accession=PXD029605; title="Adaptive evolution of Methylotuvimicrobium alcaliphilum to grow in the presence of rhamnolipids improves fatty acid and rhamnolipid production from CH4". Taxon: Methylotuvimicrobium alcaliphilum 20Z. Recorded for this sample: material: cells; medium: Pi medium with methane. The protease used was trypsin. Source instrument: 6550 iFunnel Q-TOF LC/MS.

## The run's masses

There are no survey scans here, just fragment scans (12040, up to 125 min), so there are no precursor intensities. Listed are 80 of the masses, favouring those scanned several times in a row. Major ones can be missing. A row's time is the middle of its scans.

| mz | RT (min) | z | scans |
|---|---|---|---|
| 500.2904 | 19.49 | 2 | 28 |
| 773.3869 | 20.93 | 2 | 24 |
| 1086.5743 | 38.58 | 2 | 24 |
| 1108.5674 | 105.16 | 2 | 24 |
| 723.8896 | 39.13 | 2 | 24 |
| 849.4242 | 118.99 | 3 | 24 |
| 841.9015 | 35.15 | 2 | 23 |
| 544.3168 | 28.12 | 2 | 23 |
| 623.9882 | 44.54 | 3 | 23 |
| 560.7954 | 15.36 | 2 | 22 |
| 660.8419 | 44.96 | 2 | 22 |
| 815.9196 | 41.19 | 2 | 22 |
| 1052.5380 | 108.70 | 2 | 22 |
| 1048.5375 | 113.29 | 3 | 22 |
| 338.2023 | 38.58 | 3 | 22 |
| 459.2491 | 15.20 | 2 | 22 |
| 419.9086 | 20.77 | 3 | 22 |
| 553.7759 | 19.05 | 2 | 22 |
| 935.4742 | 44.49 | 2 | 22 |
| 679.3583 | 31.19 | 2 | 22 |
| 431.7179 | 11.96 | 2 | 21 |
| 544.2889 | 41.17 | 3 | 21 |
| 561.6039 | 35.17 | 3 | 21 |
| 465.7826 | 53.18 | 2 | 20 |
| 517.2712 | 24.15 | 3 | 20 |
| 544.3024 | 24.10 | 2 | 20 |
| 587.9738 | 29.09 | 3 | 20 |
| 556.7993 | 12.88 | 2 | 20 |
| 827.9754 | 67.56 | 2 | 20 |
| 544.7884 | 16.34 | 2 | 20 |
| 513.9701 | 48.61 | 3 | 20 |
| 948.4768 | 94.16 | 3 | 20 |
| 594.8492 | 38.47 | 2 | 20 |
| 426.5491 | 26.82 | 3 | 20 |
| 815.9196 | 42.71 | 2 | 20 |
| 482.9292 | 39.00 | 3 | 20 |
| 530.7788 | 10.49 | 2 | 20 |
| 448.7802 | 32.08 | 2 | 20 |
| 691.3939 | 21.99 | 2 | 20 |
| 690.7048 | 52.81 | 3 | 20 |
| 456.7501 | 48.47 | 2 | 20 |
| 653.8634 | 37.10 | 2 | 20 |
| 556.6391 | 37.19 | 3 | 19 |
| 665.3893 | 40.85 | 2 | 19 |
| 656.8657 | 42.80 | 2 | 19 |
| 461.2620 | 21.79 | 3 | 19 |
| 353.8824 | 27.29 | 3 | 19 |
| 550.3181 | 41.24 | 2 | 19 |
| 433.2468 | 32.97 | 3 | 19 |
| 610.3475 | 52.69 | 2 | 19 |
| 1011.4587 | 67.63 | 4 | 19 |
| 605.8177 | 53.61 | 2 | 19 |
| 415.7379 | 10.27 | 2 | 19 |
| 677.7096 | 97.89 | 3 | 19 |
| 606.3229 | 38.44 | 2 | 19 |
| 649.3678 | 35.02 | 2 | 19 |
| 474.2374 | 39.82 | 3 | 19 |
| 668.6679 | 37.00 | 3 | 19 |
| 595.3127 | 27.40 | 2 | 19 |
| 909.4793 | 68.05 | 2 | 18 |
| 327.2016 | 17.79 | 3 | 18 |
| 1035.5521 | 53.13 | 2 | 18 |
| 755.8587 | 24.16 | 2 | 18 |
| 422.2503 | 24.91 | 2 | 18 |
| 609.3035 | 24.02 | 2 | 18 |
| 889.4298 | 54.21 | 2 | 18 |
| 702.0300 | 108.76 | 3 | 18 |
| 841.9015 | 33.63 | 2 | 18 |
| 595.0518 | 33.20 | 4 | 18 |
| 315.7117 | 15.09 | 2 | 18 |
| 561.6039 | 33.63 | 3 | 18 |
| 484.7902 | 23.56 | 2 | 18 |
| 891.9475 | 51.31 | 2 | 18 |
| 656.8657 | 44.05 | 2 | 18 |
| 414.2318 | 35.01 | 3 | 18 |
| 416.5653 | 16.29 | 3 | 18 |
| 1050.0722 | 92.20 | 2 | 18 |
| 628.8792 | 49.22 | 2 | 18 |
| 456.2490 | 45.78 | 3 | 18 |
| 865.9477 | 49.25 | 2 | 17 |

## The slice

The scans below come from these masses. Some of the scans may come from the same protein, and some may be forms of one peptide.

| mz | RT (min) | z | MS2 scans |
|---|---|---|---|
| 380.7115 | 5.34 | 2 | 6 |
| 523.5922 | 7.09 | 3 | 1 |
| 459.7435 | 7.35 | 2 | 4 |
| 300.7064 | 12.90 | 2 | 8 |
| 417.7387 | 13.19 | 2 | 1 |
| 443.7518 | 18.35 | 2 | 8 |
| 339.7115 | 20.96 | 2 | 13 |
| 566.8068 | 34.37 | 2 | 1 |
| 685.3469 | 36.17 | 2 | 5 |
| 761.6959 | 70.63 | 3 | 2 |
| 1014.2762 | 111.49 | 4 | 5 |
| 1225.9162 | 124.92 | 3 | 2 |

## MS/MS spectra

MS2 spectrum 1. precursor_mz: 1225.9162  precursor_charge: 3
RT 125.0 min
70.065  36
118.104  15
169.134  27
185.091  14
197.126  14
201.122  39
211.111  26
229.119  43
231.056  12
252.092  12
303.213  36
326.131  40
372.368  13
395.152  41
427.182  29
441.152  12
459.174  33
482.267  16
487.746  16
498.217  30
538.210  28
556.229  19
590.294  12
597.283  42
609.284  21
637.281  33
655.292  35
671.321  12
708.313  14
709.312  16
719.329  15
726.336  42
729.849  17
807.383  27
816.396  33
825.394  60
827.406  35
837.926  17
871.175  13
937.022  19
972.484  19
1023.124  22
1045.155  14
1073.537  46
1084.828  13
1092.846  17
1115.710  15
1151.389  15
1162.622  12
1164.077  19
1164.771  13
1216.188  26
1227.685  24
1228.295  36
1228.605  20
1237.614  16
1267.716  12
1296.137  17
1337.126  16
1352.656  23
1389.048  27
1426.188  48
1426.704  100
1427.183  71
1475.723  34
Putative IDs:
1. EVDDPVAVFDDFIETIDILAEELDGVPWDDKR (strong, 90%)
Protein: Cell division protein ZipA (MEALZ_1620, G4SZG7)
Ion assignments:
70.065,P immonium
201.122,a2+
211.111,b2-H2O+
229.119,b2+
303.213,y2+
326.131,b3-H2O+
427.182,internal-VDDP
459.174,b4+
538.210,b5-H2O+
556.229,b5+
637.281,b6-H2O+
655.292,b6+
708.313,b7-H2O+
726.336,b7+
729.849,y12++
807.383,b8-H2O+
816.396,y6+
825.394,b8+
972.484,b9+
1164.077,y20++
1228.605,y21-H2O++
1237.614,y21++
1352.656,y23++
1426.188,y24++
1475.723,y25++

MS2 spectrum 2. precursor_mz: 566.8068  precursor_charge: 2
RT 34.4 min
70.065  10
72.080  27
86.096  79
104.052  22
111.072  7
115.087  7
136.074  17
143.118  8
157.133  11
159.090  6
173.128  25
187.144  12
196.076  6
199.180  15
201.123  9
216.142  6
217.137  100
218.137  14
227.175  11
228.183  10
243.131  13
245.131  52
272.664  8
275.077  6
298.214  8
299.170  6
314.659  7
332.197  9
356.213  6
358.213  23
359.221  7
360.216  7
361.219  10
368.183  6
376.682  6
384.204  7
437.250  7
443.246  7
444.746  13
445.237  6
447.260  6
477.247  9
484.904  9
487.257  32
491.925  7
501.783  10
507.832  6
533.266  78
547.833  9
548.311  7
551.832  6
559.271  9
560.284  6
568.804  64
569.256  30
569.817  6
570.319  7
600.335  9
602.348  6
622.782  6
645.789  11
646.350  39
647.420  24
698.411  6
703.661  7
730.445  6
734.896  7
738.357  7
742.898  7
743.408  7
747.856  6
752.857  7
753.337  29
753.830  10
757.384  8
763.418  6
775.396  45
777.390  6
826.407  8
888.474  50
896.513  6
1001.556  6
Putative IDs:
1. MLLEIGDVSR (strong, 90%)
Protein: Citrate synthase (gltA, G4SWZ4)
Ion assignments:
72.080,V immonium
86.096,L/I immonium
104.052,M immonium
199.180,internal-LL-CO
217.137,a2+
227.175,internal-LL
243.131,internal-LE
245.131,b2+
358.213,b3+
361.219,y3+
444.746,y8++
487.257,b4+
533.266,y5+
600.335,b5+
646.350,y6+
757.384,y7-H2O+
775.396,y7+
888.474,y8+
1001.556,y9+

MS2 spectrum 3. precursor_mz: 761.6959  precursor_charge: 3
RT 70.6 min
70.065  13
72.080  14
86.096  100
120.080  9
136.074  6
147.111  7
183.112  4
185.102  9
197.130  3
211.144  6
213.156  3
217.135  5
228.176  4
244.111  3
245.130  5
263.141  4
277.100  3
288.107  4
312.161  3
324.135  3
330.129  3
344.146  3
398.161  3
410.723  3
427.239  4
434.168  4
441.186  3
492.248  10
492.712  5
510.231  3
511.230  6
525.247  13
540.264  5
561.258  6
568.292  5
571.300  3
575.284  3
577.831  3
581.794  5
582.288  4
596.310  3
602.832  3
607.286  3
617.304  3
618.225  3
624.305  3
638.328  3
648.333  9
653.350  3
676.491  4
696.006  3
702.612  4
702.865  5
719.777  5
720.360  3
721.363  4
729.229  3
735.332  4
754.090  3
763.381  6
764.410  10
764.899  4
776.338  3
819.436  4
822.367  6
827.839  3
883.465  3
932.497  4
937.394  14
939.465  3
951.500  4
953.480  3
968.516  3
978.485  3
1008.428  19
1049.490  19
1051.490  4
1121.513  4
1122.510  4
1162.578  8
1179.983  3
Putative IDs:
1. DHGSLPLVDDILADSDLDNMK (very strong, 99%)
Protein: Uncharacterized protein (MEALZ_0695, G4T1G8)
Ion assignments:
70.065,P immonium
72.080,V immonium
86.096,L/I immonium
147.111,y1+
211.144,internal-LP
330.129,internal-VDD
344.146,internal-DDI
510.231,b5+
525.247,b10++
540.264,internal-PLVDD
561.258,y10++
581.794,b11++
607.286,b6+
638.328,b12++
653.350,internal-PLVDDI
720.360,b7+
735.332,y6+
819.436,b8+
822.367,y7+
937.394,y8+
978.485,y18-H2O++
1008.428,y9+
1049.490,b10+
1121.513,y10+
1122.510,y10+ 13C
1162.578,b11+

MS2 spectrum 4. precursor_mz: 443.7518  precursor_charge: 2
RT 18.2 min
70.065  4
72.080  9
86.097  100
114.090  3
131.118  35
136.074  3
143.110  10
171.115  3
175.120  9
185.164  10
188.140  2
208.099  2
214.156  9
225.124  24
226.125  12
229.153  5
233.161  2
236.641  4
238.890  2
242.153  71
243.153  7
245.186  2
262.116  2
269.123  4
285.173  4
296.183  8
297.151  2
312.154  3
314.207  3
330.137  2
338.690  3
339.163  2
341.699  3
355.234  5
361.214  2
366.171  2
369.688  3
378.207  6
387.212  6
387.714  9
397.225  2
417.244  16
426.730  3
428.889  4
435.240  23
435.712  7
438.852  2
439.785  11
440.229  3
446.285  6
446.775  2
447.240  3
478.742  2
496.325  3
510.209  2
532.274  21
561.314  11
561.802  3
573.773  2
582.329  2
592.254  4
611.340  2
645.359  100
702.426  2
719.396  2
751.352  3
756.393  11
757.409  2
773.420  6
Putative IDs:
1. LQLDIER (very strong, 99%)
Protein: Small ribosomal subunit protein bS16 (rpsP, G4T225)
Ion assignments:
86.097,L/I immonium
175.120,y1+
214.156,a2+
225.124,b2-NH3+
242.153,b2+
355.234,b3+
378.207,y6-H2O++
387.212,y6++
417.244,y3+
435.240,precursor-NH3++
532.274,y4+
645.359,y5+
756.393,y6-NH3+
773.420,y6+

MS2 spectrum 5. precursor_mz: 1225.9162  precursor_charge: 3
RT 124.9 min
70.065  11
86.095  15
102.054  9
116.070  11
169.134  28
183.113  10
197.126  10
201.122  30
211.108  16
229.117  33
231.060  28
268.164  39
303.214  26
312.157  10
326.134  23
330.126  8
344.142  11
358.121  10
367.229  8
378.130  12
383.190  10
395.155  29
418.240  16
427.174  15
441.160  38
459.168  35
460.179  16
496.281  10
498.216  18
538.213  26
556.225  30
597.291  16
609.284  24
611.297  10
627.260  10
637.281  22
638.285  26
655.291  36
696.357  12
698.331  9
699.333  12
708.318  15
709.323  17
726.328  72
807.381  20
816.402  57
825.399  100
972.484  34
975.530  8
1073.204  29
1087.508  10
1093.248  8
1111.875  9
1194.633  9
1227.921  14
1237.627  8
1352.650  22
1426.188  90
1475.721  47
Same precursor as scan 1 and at about the same time. Recurring here: that scan's b7+, b8+, y2+, y6+, y21++, y23++, y24++ and y25++.
Putative IDs:
1. EVDDPVAVFDDFIETIDILAEELDGVPWDDKR (strong, 90%)
Protein: Cell division protein ZipA (MEALZ_1620, G4SZG7)
Ion assignments:
70.065,P immonium
86.095,L/I immonium
102.054,a1+
169.134,internal-PV-CO
197.126,internal-PV
201.122,a2+
211.108,b2-H2O+
229.117,b2+
231.060,internal-DD
268.164,internal-PVA
303.214,y2+
312.157,internal-DPV
326.134,b3-H2O+
344.142,b3+
378.130,internal-FDD
383.190,internal-DPVA
418.240,y3+
441.160,b4-H2O+
459.168,b4+
538.213,b5-H2O+
556.225,b5+
637.281,b6-H2O+
655.291,b6+
698.331,a7+
708.318,b7-H2O+
726.328,b7+
807.381,b8-H2O+
816.402,y6+
825.399,b8+
1087.508,b10+
1237.627,y21++
1352.650,y23++
1426.188,y24++
1475.721,y25++

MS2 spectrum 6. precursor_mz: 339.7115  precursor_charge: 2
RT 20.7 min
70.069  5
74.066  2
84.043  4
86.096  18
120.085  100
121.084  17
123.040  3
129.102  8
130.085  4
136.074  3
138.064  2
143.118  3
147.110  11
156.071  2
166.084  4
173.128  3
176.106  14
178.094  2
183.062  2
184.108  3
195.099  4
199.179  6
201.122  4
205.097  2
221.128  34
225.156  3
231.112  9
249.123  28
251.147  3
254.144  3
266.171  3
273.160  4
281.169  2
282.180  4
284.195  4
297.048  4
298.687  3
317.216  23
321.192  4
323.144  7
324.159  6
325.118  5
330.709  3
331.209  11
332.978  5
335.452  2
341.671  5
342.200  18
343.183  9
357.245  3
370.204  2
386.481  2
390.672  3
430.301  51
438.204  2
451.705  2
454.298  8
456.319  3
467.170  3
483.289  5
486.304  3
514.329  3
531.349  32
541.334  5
Putative IDs: not identified

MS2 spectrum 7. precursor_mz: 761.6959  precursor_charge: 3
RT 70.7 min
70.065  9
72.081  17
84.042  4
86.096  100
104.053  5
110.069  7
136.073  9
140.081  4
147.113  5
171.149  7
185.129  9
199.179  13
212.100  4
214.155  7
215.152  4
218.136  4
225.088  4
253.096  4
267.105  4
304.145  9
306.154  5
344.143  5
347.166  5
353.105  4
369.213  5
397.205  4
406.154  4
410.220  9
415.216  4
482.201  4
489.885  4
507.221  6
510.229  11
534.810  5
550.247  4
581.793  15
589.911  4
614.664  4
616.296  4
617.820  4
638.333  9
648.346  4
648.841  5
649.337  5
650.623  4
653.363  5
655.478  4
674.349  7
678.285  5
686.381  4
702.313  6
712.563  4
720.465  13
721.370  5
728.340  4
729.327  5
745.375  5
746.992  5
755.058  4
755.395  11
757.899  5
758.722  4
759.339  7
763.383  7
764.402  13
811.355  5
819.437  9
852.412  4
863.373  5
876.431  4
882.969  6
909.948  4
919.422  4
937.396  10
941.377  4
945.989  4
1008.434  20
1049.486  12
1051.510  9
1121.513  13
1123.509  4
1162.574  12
Same precursor as scan 3 and at about the same time. Shared peaks include scan 3's b10+, b11+, b11++, b12++, y1+, y8+, y9+ and y10+.
Putative IDs:
1. DHGSLPLVDDILADSDLDNMK (very strong, 99%)
Protein: Uncharacterized protein (MEALZ_0695, G4T1G8)
Ion assignments:
70.065,P immonium
72.081,V immonium
86.096,L/I immonium
104.053,M immonium
110.069,H immonium
147.113,y1+
185.129,internal-LA
253.096,b2+
304.145,b6++
344.143,internal-DDI
410.220,b8++
507.221,y4+
510.229,b5+
581.793,b11++
638.333,b12++
819.437,b8+
937.396,y8+
1008.434,y9+
1049.486,b10+
1121.513,y10+
1162.574,b11+

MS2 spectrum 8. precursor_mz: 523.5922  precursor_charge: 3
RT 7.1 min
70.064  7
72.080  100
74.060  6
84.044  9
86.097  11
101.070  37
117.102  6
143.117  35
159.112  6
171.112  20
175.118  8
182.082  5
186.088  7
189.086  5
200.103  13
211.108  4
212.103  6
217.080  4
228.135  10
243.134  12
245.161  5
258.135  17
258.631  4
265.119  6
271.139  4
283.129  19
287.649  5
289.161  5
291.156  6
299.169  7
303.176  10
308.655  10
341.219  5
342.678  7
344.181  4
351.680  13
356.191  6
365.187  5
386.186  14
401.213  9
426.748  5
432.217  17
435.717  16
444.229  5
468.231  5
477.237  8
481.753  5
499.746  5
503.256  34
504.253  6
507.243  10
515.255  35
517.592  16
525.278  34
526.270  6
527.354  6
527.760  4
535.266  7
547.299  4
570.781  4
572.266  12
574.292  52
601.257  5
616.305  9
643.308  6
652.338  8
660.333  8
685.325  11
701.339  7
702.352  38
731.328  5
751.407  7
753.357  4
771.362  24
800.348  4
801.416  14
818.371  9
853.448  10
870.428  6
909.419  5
Putative IDs:
1. INHTVSVSDTPENR (very strong, 99%)
Protein: Large ribosomal subunit protein uL30 (rpmD, G4STK0)
Ion assignments:
70.064,P immonium
72.080,V immonium
74.060,T immonium
84.044,E-H2O immonium
86.097,L/I immonium
175.118,y1+
211.108,b2-NH3+
228.135,b2+
258.135,y4++
289.161,y2+
308.655,y5++
365.187,b3+
468.231,b9-H2O++
477.237,b9++
515.255,y4+
517.592,precursor-H2O+++
527.760,b10++
547.299,b5-H2O+
616.305,y5+
652.338,b6+
731.328,y6+
751.407,b7+
800.348,y7-H2O+
818.371,y7+

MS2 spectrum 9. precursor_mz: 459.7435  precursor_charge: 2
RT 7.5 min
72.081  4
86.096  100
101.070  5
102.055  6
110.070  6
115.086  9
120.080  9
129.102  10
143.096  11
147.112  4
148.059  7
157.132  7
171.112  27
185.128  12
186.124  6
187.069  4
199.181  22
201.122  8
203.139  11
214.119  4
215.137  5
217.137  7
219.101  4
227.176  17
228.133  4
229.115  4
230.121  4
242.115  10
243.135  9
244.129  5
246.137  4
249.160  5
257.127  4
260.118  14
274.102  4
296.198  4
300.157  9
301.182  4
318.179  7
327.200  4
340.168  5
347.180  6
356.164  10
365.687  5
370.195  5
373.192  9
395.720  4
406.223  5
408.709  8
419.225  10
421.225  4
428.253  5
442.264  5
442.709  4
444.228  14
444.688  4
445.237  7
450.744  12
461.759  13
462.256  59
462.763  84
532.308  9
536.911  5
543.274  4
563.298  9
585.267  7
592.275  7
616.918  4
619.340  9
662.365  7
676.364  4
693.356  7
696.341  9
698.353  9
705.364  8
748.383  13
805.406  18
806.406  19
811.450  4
Putative IDs:
1. LGESLTGGGK (strong, 90%)
Protein: Chaperone protein DnaJ (dnaJ, G4T2C6)
Ion assignments:
86.096,L/I immonium
102.055,E immonium
129.102,y1-H2O+
147.112,y1+
171.112,b2+
186.124,y2-H2O+
244.129,y3-NH3+
274.102,internal-GES
300.157,b3+
318.179,y4+
365.687,y8-H2O++
419.225,y5+
450.744,precursor-H2O++
532.308,y6+
619.340,y7+
748.383,y8+
805.406,y9+
806.406,y9+ 13C

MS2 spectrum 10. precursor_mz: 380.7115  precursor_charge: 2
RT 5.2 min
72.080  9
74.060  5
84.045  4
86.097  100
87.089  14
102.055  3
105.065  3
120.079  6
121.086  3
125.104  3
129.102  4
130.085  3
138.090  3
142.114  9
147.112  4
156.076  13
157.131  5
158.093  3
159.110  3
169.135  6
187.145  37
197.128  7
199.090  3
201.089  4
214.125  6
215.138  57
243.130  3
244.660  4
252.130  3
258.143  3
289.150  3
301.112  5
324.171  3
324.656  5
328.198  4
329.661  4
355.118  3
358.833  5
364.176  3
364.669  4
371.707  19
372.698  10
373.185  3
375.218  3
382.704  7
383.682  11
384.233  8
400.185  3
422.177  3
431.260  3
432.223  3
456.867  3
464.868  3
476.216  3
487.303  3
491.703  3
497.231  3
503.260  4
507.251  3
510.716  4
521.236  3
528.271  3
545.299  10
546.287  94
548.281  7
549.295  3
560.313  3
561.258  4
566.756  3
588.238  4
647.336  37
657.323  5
Putative IDs: unassigned

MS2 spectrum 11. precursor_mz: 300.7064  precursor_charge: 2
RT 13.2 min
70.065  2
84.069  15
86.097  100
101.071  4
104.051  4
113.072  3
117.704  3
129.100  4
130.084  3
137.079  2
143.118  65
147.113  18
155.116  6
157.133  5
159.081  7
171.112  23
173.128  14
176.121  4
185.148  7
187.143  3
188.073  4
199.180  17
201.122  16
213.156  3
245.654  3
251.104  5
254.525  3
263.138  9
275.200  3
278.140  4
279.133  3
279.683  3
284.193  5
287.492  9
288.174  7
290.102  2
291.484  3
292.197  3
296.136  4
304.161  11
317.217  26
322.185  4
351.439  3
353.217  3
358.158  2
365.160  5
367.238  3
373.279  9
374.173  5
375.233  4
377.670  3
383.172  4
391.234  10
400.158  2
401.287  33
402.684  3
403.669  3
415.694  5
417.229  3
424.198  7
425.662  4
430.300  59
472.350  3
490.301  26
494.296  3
Putative IDs: no peptide assigned

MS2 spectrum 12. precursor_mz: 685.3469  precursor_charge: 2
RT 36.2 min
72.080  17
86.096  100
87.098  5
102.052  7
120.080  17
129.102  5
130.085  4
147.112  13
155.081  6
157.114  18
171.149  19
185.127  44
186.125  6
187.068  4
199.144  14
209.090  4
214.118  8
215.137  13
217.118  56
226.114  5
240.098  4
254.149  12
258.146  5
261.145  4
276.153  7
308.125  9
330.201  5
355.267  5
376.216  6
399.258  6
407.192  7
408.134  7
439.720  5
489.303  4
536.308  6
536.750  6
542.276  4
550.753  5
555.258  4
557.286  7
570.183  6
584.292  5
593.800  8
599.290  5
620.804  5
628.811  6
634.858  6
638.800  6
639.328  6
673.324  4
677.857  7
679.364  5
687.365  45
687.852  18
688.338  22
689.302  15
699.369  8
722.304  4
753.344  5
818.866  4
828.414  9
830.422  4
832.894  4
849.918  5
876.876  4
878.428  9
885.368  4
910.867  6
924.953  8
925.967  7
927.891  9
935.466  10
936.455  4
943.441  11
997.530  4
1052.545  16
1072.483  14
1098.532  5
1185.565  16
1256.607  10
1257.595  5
Putative IDs:
1. IALEDEYFIEK (very strong, 99%)
Protein: Citrate synthase (gltA, G4SWZ4)
Ion assignments:
86.096,L/I immonium
87.098,L/I immonium 13C
120.080,F immonium
129.102,y1-H2O+
130.085,y1-NH3+
147.112,y1+
185.127,b2+
258.146,y2-H2O+
276.153,y2+
536.308,y4+
536.750,y8++
542.276,b5+
584.292,y9-H2O++
628.811,y10++
699.369,y5+
828.414,y6+
943.441,y7+
1072.483,y8+
1185.565,y9+
1256.607,y10+

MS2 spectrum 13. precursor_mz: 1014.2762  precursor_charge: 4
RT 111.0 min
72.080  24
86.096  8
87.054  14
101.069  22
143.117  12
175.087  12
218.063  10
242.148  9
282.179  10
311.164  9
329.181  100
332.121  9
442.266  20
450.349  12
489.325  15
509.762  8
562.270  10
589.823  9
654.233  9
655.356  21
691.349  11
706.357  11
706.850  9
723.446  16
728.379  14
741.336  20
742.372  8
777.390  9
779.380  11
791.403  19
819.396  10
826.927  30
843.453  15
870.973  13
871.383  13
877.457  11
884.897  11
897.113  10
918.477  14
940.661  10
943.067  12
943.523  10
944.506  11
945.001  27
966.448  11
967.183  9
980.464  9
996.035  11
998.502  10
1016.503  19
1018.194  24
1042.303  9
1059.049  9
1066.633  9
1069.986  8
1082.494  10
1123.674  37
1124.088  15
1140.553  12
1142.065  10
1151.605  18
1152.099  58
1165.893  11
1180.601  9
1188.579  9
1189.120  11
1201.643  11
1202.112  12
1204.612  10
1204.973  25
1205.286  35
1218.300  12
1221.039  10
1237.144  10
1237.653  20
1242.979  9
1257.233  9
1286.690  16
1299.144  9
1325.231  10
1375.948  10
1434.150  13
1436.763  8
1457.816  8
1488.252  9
Putative IDs: no peptide assigned

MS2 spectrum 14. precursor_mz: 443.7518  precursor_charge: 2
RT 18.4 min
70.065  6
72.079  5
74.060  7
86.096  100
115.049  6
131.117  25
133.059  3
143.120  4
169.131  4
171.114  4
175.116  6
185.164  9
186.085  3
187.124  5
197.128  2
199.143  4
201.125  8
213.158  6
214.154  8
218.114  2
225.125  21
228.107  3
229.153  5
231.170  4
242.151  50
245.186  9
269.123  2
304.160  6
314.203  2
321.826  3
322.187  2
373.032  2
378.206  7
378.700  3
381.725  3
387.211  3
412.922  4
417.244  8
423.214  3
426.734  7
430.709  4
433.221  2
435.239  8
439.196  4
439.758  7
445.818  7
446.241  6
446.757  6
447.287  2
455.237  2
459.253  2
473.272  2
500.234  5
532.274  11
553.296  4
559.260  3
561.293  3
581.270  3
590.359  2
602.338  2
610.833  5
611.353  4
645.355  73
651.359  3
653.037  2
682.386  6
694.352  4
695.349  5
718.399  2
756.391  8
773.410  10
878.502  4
The same precursor as scan 4 and at about the same time. Shared peaks include that scan's b2+, y1+, y3+, y4+, y5+, y6+ and y6++.
Putative IDs:
1. LQLDIER (very strong, 99%)
Protein: Small ribosomal subunit protein bS16 (rpsP, G4T225)
Ion assignments:
86.096,L/I immonium
175.116,y1+
214.154,a2+
225.125,b2-NH3+
242.151,b2+
304.160,y2+
378.206,y6-H2O++
378.700,y6-NH3++
387.211,y6++
417.244,y3+
435.239,precursor-NH3++
532.274,y4+
645.355,y5+
695.349,b6-NH3+
756.391,y6-NH3+
773.410,y6+

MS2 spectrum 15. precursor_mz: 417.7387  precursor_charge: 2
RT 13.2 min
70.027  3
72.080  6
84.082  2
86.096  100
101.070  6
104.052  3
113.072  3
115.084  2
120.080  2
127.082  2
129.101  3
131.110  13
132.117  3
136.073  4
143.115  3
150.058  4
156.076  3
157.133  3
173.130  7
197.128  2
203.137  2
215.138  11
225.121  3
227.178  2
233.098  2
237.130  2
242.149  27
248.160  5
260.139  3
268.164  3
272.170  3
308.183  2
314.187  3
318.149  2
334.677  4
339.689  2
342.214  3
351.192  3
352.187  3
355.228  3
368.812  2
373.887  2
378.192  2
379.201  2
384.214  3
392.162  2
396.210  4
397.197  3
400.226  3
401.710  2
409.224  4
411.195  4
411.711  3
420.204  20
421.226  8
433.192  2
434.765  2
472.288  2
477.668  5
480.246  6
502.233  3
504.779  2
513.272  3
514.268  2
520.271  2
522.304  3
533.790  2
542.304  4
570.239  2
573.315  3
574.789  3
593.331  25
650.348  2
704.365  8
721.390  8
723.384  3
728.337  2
Putative IDs:
1. LQLTMTK (very strong, 99%)
Protein: Large ribosomal subunit protein uL30 (rpmD, G4STK0)
Ion assignments:
86.096,L/I immonium
101.070,Q immonium
104.052,M immonium
129.101,y1-H2O+
197.128,internal-LT-H2O
215.138,internal-LT
225.121,b2-NH3+
242.149,b2+
248.160,y2+
355.228,b3+
379.201,y3+
409.224,precursor-NH3++
480.246,y4+
593.331,y5+
704.365,y6-NH3+
721.390,y6+

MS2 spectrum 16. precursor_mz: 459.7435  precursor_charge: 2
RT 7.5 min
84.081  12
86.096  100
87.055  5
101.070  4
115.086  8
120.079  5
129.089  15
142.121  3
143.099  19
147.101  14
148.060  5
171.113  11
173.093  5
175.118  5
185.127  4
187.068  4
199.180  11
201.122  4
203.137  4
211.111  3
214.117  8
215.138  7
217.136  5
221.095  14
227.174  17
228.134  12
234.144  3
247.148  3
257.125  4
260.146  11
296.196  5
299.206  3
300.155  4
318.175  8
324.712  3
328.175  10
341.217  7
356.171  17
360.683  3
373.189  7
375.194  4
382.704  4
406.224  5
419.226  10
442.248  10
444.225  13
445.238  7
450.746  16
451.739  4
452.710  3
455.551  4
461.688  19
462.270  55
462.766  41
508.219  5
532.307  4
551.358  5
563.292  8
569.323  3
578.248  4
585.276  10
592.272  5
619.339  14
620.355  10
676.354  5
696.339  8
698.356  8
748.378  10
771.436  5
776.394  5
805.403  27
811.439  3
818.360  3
Same precursor as scan 9 and at about the same time. The peaks in common include that scan's b2+, b3+, y4+, y5+, y6+, y7+, y8+ and y9+.
Putative IDs:
1. LGESLTGGGK (strong, 90%)
Protein: Chaperone protein DnaJ (dnaJ, G4T2C6)
Ion assignments:
84.081,K-NH3 immonium
86.096,L/I immonium
171.113,b2+
300.155,b3+
318.175,y4+
419.226,y5+
450.746,precursor-H2O++
532.307,y6+
619.339,y7+
748.378,y8+
805.403,y9+

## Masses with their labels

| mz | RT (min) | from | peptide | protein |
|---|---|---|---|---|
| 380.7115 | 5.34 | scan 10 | unassigned | - |
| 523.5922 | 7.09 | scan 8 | INHTVSVSDTPENR | rpmD |
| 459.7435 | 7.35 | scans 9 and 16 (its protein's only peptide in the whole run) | LGESLTGGGK | dnaJ (rests on one peptide) |
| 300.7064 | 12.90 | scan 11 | unassigned | - |
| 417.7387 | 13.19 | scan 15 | LQLTMTK | rpmD |
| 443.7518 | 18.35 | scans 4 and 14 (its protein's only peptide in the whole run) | LQLDIER | rpsP (rests on one peptide) |
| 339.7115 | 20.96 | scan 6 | unassigned | - |
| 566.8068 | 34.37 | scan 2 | MLLEIGDVSR | gltA |
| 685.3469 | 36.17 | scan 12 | IALEDEYFIEK | gltA |
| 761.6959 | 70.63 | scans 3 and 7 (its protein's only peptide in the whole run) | DHGSLPLVDDILADSDLDNMK | Uncharacterized protein (G4T1G8) (rests on one peptide) |
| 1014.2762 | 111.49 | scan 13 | unassigned | - |
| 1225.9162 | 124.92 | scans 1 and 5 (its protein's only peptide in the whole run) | EVDDPVAVFDDFIETIDILAEELDGVPWDDKR | Cell division protein ZipA (G4SZG7) (rests on one peptide) |

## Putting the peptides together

- Scans 2 and 12: 2 peptides of Citrate synthase (gltA, G4SWZ4). These scans cover residues 278-287 and 350-360 of its 432 residues.
- Scans 8 and 15: 2 peptides of Large ribosomal subunit protein uL30 (rpmD, G4STK0). These scans cover residues 6-12 and 33-46 of its 61 residues.